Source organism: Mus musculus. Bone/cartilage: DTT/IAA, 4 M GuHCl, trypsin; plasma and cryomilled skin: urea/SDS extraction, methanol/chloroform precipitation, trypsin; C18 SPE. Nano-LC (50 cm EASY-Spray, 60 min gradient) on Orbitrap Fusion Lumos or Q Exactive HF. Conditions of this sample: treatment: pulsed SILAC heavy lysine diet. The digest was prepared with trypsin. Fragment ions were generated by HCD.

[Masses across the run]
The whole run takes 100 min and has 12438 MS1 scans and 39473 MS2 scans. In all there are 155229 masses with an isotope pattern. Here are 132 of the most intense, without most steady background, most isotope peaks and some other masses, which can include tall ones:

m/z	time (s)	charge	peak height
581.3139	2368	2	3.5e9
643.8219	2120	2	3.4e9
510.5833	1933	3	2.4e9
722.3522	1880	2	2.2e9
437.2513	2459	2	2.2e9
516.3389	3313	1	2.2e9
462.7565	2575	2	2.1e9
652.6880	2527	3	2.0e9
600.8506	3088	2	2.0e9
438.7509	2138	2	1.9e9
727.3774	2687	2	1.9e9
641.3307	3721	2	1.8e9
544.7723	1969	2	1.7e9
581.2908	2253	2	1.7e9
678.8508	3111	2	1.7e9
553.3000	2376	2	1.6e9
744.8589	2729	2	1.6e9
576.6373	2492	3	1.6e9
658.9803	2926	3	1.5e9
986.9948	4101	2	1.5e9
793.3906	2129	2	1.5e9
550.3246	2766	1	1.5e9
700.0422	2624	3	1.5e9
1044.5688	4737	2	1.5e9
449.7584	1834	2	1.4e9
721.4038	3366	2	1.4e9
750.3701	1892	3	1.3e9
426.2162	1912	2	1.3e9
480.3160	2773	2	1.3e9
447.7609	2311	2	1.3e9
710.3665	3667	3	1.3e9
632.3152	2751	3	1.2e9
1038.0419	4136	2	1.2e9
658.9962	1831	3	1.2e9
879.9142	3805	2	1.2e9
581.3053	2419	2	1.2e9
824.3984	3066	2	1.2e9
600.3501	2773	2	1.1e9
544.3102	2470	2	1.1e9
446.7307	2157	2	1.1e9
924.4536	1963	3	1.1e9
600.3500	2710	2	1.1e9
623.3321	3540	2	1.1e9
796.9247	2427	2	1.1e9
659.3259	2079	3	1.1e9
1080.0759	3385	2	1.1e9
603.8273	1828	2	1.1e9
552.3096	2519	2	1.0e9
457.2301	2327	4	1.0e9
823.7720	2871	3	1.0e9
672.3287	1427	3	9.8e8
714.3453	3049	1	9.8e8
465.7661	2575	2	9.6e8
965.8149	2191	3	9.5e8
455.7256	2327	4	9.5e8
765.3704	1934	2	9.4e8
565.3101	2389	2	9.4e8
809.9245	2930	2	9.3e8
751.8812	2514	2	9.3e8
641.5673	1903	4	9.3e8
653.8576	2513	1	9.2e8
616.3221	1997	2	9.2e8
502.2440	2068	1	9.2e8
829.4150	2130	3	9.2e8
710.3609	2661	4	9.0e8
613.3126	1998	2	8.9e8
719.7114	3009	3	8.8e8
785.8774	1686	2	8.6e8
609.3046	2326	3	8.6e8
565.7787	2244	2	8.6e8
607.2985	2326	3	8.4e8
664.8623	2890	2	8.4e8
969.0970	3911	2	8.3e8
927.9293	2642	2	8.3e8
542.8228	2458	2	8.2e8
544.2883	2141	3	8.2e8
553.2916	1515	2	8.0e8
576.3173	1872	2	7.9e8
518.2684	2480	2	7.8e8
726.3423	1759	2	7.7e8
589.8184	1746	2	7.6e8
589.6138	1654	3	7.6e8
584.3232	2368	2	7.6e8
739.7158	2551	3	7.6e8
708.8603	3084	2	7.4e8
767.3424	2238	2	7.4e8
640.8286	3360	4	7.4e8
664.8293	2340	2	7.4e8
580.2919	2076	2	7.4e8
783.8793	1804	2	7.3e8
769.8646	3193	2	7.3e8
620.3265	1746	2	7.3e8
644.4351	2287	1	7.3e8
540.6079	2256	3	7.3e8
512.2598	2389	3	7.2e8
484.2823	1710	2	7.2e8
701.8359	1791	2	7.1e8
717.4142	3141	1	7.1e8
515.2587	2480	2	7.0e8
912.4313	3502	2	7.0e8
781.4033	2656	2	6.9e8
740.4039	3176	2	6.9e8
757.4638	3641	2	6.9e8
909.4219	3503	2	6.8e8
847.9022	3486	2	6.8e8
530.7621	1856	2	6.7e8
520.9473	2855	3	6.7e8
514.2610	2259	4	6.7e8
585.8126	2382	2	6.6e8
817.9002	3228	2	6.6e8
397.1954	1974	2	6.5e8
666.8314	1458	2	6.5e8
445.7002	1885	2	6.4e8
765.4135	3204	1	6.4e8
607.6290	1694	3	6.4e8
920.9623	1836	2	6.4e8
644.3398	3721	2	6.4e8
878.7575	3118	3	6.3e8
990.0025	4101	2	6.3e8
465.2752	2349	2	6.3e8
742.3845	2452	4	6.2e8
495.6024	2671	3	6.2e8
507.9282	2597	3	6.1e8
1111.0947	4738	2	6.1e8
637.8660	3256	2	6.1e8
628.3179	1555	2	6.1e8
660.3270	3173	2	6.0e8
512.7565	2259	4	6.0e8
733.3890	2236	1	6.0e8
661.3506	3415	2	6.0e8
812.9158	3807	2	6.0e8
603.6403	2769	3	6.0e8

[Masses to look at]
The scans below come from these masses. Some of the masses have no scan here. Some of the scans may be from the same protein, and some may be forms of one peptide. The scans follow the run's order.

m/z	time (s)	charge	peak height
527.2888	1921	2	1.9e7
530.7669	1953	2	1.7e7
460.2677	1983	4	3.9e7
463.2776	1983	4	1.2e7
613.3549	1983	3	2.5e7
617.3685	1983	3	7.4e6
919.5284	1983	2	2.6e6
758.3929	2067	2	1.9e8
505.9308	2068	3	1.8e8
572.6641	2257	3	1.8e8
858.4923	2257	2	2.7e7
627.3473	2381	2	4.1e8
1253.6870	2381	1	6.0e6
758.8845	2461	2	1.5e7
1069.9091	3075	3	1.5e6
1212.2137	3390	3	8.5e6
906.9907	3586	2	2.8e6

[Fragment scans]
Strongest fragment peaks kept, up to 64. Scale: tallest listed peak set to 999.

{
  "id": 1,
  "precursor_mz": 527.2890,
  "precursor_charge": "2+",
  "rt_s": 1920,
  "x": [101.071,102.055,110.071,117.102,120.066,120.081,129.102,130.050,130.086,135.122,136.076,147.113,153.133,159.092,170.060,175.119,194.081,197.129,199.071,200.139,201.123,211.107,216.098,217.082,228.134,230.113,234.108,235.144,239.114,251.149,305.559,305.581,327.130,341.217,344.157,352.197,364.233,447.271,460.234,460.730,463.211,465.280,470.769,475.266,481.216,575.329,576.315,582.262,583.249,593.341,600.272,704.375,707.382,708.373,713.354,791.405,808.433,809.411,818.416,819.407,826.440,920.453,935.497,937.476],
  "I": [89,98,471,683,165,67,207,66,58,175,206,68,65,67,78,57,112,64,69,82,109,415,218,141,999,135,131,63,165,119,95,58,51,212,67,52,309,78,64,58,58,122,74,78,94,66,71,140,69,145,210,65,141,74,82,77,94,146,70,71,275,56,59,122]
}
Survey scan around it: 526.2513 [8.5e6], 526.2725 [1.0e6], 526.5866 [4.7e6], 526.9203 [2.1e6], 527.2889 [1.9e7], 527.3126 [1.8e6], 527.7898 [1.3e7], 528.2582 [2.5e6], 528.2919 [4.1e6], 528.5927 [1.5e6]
Fragment ions: 120.066 = y(1), 234.108 = y(2), 463.211 = y(4), 600.272 = y(5), 713.354 = y(6), 826.440 = y(7), 228.134 = b(2), 341.217 = b(3), 102.055 = y(1)-H2O, 216.098 = y(2)-H2O, 217.082 = y(2)-NH3, 344.157 = y(3)-H2O, 582.262 = y(5)-H2O, 583.249 = y(5)-NH3, 808.433 = y(7)-H2O, 809.411 = y(7)-NH3, 937.476 = y(8)-NH3, 211.107 = b(2)-NH3, 200.139 = a(2), 230.113 = TQ internal, 239.114 = HT internal, 251.149 = LH internal, 352.197 = LHT internal, 364.233 = LLH internal, 465.280 = LLHT internal, 481.216 = HTQN internal, 101.071 = immonium Q, 110.071 = immonium H
Rank 1: VQLLHTQNT (confidence 99%)
Protein: Myosin-4 (Myh4, Q5SX39) (or a close relative)

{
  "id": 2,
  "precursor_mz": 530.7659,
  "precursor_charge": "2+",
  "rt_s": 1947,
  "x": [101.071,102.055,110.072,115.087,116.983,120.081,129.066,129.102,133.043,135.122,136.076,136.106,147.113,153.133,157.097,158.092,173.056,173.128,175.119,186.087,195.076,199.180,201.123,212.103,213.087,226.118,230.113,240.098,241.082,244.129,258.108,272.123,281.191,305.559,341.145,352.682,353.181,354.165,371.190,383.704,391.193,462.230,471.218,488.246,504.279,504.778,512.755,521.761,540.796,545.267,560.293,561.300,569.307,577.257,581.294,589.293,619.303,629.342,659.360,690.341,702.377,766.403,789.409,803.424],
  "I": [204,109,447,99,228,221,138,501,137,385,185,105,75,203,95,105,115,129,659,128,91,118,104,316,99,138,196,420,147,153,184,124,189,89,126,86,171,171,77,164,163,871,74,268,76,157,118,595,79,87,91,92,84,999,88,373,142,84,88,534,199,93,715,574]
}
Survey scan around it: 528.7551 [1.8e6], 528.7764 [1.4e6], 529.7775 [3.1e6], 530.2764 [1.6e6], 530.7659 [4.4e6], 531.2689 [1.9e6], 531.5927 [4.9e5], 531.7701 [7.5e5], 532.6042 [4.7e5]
Fragment ions: 175.119 = y(1), 391.193 = y(3), 462.230 = y(4), 577.257 = y(5), 690.341 = y(6), 803.424 = y(7), 258.108 = b(2), 371.190 = b(3), 158.092 = y(1)-NH3, 240.098 = b(2)-H2O, 241.082 = b(2)-NH3, 353.181 = b(3)-H2O, 354.165 = b(3)-NH3, 581.294 = b(5)-H2O, 101.071 = a(1), 230.113 = a(2), 521.761 = precursor-H2O++, 102.055 = immonium E
Rank 1: QELLDASER (confidence 99%)
Protein: Myosin-4 (Myh4, Q5SX39) (or a close relative)

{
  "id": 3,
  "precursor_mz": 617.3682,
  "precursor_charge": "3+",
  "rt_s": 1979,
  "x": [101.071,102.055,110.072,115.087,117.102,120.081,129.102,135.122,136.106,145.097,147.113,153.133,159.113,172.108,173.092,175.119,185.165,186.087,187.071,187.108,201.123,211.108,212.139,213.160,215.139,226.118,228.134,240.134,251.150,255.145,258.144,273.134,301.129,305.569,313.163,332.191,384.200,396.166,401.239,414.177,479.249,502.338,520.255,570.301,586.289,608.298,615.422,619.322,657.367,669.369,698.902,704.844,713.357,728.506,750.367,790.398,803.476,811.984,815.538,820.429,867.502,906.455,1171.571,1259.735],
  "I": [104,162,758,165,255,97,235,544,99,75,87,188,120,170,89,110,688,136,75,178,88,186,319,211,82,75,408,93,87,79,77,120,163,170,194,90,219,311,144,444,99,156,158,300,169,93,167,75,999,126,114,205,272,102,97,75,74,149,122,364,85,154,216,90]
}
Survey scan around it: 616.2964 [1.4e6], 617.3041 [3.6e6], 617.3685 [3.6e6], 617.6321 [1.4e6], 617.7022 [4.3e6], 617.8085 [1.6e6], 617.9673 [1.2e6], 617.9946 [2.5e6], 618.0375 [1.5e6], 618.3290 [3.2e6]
Fragment ions: 153.133 = y(1), 502.338 = y(4), 615.422 = y(5), 728.506 = y(6), 815.538 = y(7), 1259.735 = y(11), 698.902 = y(12)++, 811.984 = y(14)++, 228.134 = b(2), 135.122 = y(1)-H2O, 136.106 = y(1)-NH3, 803.476 = y(14)-NH3++, 867.502 = y(15)-NH3++, 211.108 = b(2)-NH3, 101.071 = immonium Q, 110.072 = immonium H
Rank 1: VQLLHTQNTSLINTK(+6)K(+6) (confidence 99%)
Protein: Myosin-4 (Myh4, Q5SX39) (or a close relative)

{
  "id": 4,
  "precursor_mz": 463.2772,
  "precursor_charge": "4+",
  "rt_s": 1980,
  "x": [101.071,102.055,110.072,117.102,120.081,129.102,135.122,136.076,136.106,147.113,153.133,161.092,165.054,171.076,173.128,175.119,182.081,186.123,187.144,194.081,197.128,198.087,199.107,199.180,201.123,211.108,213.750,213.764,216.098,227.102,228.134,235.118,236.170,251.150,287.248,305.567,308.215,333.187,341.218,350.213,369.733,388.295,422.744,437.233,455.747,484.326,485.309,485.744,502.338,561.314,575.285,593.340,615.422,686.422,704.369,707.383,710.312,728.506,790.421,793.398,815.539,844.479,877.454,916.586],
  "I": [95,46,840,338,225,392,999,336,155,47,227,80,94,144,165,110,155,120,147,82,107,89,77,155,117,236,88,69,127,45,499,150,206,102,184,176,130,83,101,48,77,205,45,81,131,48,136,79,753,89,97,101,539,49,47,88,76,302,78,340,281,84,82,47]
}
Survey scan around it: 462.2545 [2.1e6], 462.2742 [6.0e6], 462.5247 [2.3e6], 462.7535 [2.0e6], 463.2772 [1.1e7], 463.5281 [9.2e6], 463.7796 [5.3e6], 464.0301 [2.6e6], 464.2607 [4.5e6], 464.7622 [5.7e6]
Same neutral mass as scan 3, at another charge and at about the same time. Recurring here: scan 3's b(2), y(1), y(4), y(5), y(6) and y(7).
Fragment ions: 153.133 = y(1), 287.248 = y(2), 388.295 = y(3), 502.338 = y(4), 615.422 = y(5), 308.215 = y(5)++, 728.506 = y(6), 815.539 = y(7), 916.586 = y(8), 228.134 = b(2), 341.218 = b(3), 135.122 = y(1)-H2O, 136.106 = y(1)-NH3, 484.326 = y(4)-H2O, 485.309 = y(4)-NH3, 211.108 = b(2)-NH3, 173.128 = SL-CO internal, 198.087 = NT-H2O internal, 201.123 = SL internal, 216.098 = NT internal, 236.170 = TK(+6) internal, 251.150 = LH internal, 350.213 = NTK(+6) internal, 101.071 = immonium Q, 110.072 = immonium H
Rank 1: VQLLHTQNTSLINTK(+6)K(+6) (confidence 99%)
Protein: Myosin-4 (Myh4, Q5SX39) (or a close relative)

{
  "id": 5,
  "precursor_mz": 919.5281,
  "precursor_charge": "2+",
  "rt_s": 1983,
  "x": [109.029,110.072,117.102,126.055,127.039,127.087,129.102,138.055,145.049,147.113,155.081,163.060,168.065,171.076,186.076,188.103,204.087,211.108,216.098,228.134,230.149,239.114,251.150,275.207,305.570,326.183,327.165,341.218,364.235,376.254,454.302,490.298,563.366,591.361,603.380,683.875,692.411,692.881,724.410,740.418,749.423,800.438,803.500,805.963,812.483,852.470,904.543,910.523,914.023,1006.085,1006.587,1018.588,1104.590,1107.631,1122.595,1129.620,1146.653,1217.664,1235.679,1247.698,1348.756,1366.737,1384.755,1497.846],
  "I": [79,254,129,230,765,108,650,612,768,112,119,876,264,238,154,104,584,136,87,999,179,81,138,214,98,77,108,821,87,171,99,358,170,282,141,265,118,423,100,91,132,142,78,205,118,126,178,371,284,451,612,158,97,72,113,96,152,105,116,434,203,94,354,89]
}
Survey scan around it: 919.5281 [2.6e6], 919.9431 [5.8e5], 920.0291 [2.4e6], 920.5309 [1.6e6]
Relative to scan 4, the neutral mass is about 12.04 Da lighter. The peaks in common include scan 4's b(2) and b(3). Moved by the same mass: that scan's y(2) to 275.207, y(3) to 376.254, y(4) to 490.298, y(5) to 603.380, y(7) to 803.500.
Fragment ions: 147.113 = y(1), 275.207 = y(2), 376.254 = y(3), 490.298 = y(4), 603.380 = y(5), 803.500 = y(7), 904.543 = y(8), 1018.588 = y(9), 1146.653 = y(10), 1247.698 = y(11), 1384.755 = y(12), 692.881 = y(12)++, 1497.846 = y(13), 749.423 = y(13)++, 805.963 = y(14)++, 228.134 = b(2), 341.218 = b(3), 454.302 = b(4), 591.361 = b(5), 692.411 = b(6), 1122.595 = b(10), 1235.679 = b(11), 1348.756 = b(12), 129.102 = y(1)-H2O, 1129.620 = y(10)-NH3, 1366.737 = y(12)-H2O, 683.875 = y(12)-H2O++, 740.418 = y(13)-H2O++, 211.108 = b(2)-NH3, 1104.590 = b(10)-H2O, 1217.664 = b(11)-H2O, 563.366 = a(5), 910.523 = precursor-H2O++, 188.103 = NT-CO internal, 216.098 = NT internal, 230.149 = TK internal, 239.114 = HT internal, 251.150 = LH internal, 364.235 = LLH internal, 110.072 = immonium H
Rank 1: VQLLHTQNTSLINTKK (confidence 99%)
Protein: Myosin-4 (Myh4, Q5SX39) (or a close relative)

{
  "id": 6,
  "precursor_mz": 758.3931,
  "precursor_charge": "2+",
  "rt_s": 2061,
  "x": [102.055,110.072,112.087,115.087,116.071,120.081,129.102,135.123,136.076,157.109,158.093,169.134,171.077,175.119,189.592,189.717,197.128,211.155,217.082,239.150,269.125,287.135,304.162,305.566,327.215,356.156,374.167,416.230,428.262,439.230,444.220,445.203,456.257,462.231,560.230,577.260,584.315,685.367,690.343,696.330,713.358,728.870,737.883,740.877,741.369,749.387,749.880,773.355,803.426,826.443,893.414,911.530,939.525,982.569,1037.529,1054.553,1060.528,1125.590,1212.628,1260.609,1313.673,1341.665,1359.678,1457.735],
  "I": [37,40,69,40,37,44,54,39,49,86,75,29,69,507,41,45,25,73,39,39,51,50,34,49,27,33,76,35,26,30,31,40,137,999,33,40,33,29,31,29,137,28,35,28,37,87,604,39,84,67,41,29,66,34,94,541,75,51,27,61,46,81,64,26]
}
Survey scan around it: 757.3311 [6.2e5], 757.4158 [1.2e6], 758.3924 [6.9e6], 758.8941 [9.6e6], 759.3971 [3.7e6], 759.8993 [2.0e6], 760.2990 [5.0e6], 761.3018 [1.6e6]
Against scan 2, the neutral mass is about 455.25 Da heavier. Shared peaks include that scan's y(1), y(4), y(5), y(6) and y(7). Moved by the same mass: that scan's b(2) to 713.358 (b(6) here), b(3) to 826.443 (b(7) here).
Fragment ions: 175.119 = y(1), 304.162 = y(2), 462.231 = y(4), 577.260 = y(5), 690.343 = y(6), 803.426 = y(7), 1060.528 = y(9), 1260.609 = y(11), 1359.678 = y(12), 327.215 = b(3), 456.257 = b(4), 584.315 = b(5), 713.358 = b(6), 826.443 = b(7), 939.525 = b(8), 1054.553 = b(9), 1125.590 = b(10), 1212.628 = b(11), 1341.665 = b(12), 157.109 = y(1)-H2O, 158.093 = y(1)-NH3, 287.135 = y(2)-NH3, 374.167 = y(3)-NH3, 444.220 = y(4)-H2O, 445.203 = y(4)-NH3, 560.230 = y(5)-NH3, 239.150 = b(2)-NH3, 439.230 = b(4)-NH3, 696.330 = b(6)-NH3, 1037.529 = b(9)-NH3, 428.262 = a(4), 685.367 = a(6), 911.530 = a(8), 1313.673 = a(12), 749.387 = precursor-H2O++, 749.880 = precursor-NH3++, 217.082 = SE internal, 102.055 = immonium E, 112.087 = immonium R-NH3
Rank 1: RVAEQELLDASER (confidence 99%)
Protein: Myosin-4 (Myh4, Q5SX39)

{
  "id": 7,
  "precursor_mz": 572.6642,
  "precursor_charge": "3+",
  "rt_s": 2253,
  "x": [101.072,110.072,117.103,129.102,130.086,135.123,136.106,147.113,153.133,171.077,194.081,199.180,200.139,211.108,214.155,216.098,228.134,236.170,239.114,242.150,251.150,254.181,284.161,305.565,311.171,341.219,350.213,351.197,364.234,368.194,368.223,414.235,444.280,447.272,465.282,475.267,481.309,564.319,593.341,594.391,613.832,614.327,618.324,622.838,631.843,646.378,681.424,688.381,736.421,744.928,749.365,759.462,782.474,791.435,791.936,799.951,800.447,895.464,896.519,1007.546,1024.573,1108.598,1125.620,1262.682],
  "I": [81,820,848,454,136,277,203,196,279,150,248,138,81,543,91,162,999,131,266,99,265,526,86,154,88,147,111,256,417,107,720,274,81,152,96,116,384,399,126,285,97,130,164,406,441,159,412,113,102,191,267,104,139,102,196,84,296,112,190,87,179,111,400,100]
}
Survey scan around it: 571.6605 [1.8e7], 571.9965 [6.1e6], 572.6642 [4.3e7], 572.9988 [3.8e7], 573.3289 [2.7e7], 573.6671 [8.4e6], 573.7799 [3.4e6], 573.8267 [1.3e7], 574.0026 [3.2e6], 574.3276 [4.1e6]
Relative to scan 4, the neutral mass is about 134.11 Da lighter. Recurring here: scan 4's b(2), b(3) and y(1). Moved by the same mass: that scan's y(3) to 254.181 (y(2) here), y(4) to 368.223 (y(3) here), y(5) to 481.309 (y(4) here), y(6) to 594.391 (y(5) here), y(7) to 681.424 (y(6) here).
Fragment ions: 153.133 = y(1), 254.181 = y(2), 368.223 = y(3), 481.309 = y(4), 594.391 = y(5), 681.424 = y(6), 782.474 = y(7), 896.519 = y(8), 1024.573 = y(9), 1125.620 = y(10), 1262.682 = y(11), 631.843 = y(11)++, 688.381 = y(12)++, 744.928 = y(13)++, 228.134 = b(2), 341.219 = b(3), 135.123 = y(1)-H2O, 136.106 = y(1)-NH3, 236.170 = y(2)-H2O, 350.213 = y(3)-H2O, 351.197 = y(3)-NH3, 1007.546 = y(9)-NH3, 1108.598 = y(10)-NH3, 622.838 = y(11)-H2O++, 736.421 = y(13)-NH3++, 799.951 = y(14)-H2O++, 800.447 = y(14)-NH3++, 211.108 = b(2)-NH3, 200.139 = a(2), 214.155 = QL-CO internal, 216.098 = NT internal, 239.114 = HT internal, 242.150 = QL internal, 251.150 = LH internal, 364.234 = LLH internal, 465.282 = LLHT internal, 101.072 = immonium Q, 110.072 = immonium H
Rank 1: VQLLHTQNTSLINTK(+6) (confidence 99%)
Protein: Myosin-4 (Myh4, Q5SX39) (or a close relative)

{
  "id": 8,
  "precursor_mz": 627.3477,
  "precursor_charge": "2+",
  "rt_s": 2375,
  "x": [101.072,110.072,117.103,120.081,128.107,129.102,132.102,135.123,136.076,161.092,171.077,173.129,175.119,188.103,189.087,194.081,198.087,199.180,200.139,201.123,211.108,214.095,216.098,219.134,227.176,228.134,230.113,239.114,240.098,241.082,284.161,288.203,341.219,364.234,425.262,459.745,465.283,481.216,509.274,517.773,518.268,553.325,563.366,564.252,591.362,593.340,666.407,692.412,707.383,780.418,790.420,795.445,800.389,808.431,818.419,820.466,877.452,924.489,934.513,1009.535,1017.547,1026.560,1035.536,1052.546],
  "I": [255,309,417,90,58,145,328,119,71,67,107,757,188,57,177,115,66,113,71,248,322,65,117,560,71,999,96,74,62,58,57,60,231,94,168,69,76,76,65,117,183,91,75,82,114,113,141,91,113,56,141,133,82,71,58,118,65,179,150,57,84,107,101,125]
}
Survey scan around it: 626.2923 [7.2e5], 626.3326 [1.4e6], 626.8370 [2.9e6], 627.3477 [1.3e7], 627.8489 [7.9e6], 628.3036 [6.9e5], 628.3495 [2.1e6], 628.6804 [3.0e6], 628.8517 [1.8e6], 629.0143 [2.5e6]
Compared with scan 1, the neutral mass is about 200.12 Da heavier. Shared peaks include scan 1's b(2) and b(3). Moved by the same mass: scan 1's y(5) to 800.389 (y(7) here), y(7) to 1026.560 (y(9) here).
Fragment ions: 132.102 = y(1), 219.134 = y(2), 800.389 = y(7), 1026.560 = y(9), 228.134 = b(2), 341.219 = b(3), 591.362 = b(5), 692.412 = b(6), 820.466 = b(7), 934.513 = b(8), 201.123 = y(2)-H2O, 1009.535 = y(9)-NH3, 211.108 = b(2)-NH3, 1017.547 = b(9)-H2O, 509.274 = b(9)-H2O++, 200.139 = a(2), 563.366 = a(5), 161.092 = TS-CO internal, 171.077 = TS-H2O internal, 188.103 = NT-CO internal, 189.087 = TS internal, 198.087 = NT-H2O internal, 199.180 = LL-CO internal, 216.098 = NT internal, 227.176 = LL internal, 230.113 = TQ internal, 239.114 = HT internal, 364.234 = LLH internal, 465.283 = LLHT internal, 481.216 = HTQN internal, 101.072 = immonium Q, 110.072 = immonium H
Rank 1: VQLLHTQNTSL (confidence 99%)
Protein: Myosin-4 (Myh4, Q5SX39) (or a close relative)

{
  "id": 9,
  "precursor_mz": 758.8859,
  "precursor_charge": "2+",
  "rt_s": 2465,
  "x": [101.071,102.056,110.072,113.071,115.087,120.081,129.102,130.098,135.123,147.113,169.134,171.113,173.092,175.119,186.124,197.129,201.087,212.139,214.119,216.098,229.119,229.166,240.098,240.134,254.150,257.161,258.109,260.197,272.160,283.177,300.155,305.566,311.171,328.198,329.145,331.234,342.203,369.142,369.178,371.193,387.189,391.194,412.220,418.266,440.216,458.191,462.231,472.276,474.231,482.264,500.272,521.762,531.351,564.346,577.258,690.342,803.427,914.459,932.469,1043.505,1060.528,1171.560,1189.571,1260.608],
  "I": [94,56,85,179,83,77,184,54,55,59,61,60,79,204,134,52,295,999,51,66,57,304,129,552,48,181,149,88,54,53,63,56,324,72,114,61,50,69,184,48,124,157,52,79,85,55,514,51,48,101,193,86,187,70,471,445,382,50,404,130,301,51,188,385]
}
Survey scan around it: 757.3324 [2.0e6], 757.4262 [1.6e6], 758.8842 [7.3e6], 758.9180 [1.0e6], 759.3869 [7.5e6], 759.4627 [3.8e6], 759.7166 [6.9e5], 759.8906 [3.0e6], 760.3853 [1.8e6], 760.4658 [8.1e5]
Against scan 6, the neutral mass is about 0.99 Da heavier. The peaks in common include scan 6's y(1), y(4), y(5), y(6), y(7), y(9) and y(11). Moved by the same mass: scan 6's b(3) to 328.198.
Fragment ions: 175.119 = y(1), 391.194 = y(3), 462.231 = y(4), 577.258 = y(5), 690.342 = y(6), 803.427 = y(7), 932.469 = y(8), 1060.528 = y(9), 1189.571 = y(10), 1260.608 = y(11), 257.161 = b(2), 328.198 = b(3), 914.459 = y(8)-H2O, 1043.505 = y(9)-NH3, 521.762 = y(9)-H2O++, 1171.560 = y(10)-H2O, 240.134 = b(2)-NH3, 311.171 = b(3)-NH3, 440.216 = b(4)-NH3, 130.098 = a(1), 229.166 = a(2), 171.113 = VA internal, 173.092 = AE-CO internal, 201.087 = AE internal, 229.119 = LD internal, 240.098 = EQ-H2O internal, 258.109 = EQ internal, 300.155 = VAE internal, 329.145 = AEQ internal, 342.203 = LLD internal, 371.193 = QEL internal, 387.189 = LDAS internal, 458.191 = AEQE internal, 101.071 = immonium Q, 102.056 = immonium E
Rank 1: R(cit)VAEQELLDASER (confidence 90%)
Protein: Myosin-4 (Myh4, Q5SX39)

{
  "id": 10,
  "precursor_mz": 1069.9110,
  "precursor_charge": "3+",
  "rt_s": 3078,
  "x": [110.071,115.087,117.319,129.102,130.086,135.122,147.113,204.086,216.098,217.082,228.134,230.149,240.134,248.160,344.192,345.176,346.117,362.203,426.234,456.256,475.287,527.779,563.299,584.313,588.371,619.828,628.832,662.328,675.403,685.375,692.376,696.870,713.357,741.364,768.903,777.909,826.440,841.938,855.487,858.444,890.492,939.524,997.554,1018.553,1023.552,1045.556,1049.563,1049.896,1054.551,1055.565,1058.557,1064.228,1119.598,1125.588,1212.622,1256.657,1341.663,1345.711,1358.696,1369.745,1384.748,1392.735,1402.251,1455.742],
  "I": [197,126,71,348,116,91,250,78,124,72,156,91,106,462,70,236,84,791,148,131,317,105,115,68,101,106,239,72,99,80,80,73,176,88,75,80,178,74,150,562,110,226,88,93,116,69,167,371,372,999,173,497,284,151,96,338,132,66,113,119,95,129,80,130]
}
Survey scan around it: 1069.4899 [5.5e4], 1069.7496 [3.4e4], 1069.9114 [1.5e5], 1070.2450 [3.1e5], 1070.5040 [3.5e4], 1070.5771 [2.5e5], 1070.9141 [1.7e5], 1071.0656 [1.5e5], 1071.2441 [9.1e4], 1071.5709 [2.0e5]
Against scan 6, the neutral mass is about 1691.94 Da heavier. The peaks in common include that scan's b(5), b(6), b(7), b(8), b(9), b(10), b(11) and b(12).
Fragment ions: 147.113 = y(1), 248.160 = y(2), 362.203 = y(3), 475.287 = y(4), 588.371 = y(5), 675.403 = y(6), 890.492 = y(8), 1018.553 = y(9), 1119.598 = y(10), 1256.657 = y(11), 628.832 = y(11)++, 1369.745 = y(12), 685.375 = y(12)++, 855.487 = y(15)++, 456.256 = b(4), 584.313 = b(5), 713.357 = b(6), 826.440 = b(7), 939.524 = b(8), 1054.551 = b(9), 527.779 = b(9)++, 1125.588 = b(10), 563.299 = b(10)++, 1212.622 = b(11), 1341.663 = b(12), 129.102 = y(1)-H2O, 130.086 = y(1)-NH3, 230.149 = y(2)-H2O, 344.192 = y(3)-H2O, 345.176 = y(3)-NH3, 619.828 = y(11)-H2O++, 662.328 = b(12)-H2O++, 741.364 = b(13)-NH3++, 1358.696 = b(24)-NH3++, 1064.228 = precursor-NH3+++, 216.098 = NT internal, 217.082 = SE internal, 228.134 = VQ internal, 110.071 = immonium H
Rank 1: RVAEQELLDASER(cit)VQLLHTQNTSLINTK (confidence 65%); or RVAEQELLDASERVQLLHTQNTSLINTK picked at isotope +1 (confidence 25%)
Protein: Myosin-4 (Myh4, Q5SX39)

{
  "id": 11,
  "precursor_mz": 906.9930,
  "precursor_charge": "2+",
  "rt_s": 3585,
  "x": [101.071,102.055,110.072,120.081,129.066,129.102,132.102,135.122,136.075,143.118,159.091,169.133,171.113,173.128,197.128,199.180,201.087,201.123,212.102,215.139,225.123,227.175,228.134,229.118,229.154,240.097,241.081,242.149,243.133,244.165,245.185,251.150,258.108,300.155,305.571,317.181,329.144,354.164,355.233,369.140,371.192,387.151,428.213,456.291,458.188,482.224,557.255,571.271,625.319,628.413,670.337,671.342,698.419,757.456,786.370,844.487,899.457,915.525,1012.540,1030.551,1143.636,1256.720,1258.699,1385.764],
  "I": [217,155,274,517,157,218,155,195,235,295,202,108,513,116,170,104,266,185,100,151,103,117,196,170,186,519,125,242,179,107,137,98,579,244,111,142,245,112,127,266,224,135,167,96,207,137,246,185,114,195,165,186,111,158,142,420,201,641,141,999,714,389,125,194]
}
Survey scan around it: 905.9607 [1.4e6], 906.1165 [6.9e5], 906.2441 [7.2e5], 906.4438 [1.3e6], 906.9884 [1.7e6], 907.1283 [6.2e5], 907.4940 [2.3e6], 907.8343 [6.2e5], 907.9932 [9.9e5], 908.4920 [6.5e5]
Fragment ions: 132.102 = y(1), 245.185 = y(2), 628.413 = y(5), 757.456 = y(6), 844.487 = y(7), 915.525 = y(8), 1030.551 = y(9), 1143.636 = y(10), 1256.720 = y(11), 1385.764 = y(12), 171.113 = b(2), 300.155 = b(3), 428.213 = b(4), 557.255 = b(5), 670.337 = b(6), 227.175 = y(2)-H2O, 355.233 = y(3)-H2O, 1012.540 = y(9)-H2O, 143.118 = a(2), 201.087 = AE internal, 201.123 = LD-CO internal, 215.139 = EL-CO internal, 225.123 = EL-H2O internal, 228.134 = VQ internal, 229.118 = LD internal, 240.097 = EQ-H2O internal, 242.149 = QL internal, 243.133 = EL internal, 258.108 = EQ internal, 329.144 = AEQ internal, 369.140 = EQE-H2O internal, 371.192 = QEL internal, 387.151 = EQE internal, 458.188 = AEQE internal, 101.071 = immonium Q, 102.055 = immonium E
Rank 1: VAEQELLDASERVQLL (confidence 99%)
Protein: Myosin-4 (Myh4, Q5SX39)

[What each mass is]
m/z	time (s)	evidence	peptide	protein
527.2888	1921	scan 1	VQLLHTQNT	Myh4 (or a close relative)
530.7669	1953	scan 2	QELLDASER	Myh4 (or a close relative)
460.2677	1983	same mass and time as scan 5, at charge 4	VQLLHTQNTSLINTKK	Myh4 (or a close relative)
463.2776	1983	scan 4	VQLLHTQNTSLINTK(+6)K(+6)	Myh4 (or a close relative)
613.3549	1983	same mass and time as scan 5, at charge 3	VQLLHTQNTSLINTKK	Myh4 (or a close relative)
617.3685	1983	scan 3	VQLLHTQNTSLINTK(+6)K(+6)	Myh4 (or a close relative)
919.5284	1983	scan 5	VQLLHTQNTSLINTKK	Myh4 (or a close relative)
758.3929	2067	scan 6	RVAEQELLDASER	Myh4
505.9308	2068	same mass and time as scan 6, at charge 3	RVAEQELLDASER	Myh4
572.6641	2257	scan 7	VQLLHTQNTSLINTK(+6)	Myh4 (or a close relative)
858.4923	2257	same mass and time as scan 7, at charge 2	VQLLHTQNTSLINTK(+6)	Myh4 (or a close relative)
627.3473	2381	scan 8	VQLLHTQNTSL	Myh4 (or a close relative)
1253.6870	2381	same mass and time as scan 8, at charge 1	VQLLHTQNTSL	Myh4 (or a close relative)
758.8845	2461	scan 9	R(cit)VAEQELLDASER	Myh4
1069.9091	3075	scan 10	RVAEQELLDASER(cit)VQLLHTQNTSLINTK (uncertain)	Myh4
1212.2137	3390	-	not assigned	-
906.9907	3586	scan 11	VAEQELLDASERVQLL	Myh4

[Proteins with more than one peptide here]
- Scans 1, 2, 3, 4, 5, 6, 7, 8, 9, 10 and 11: 8 peptides of Myosin-4 (Myh4, Q5SX39). These scans cover residues 1704-1732 of its 1939 residues. 5 of the peptides could also come from a close relative.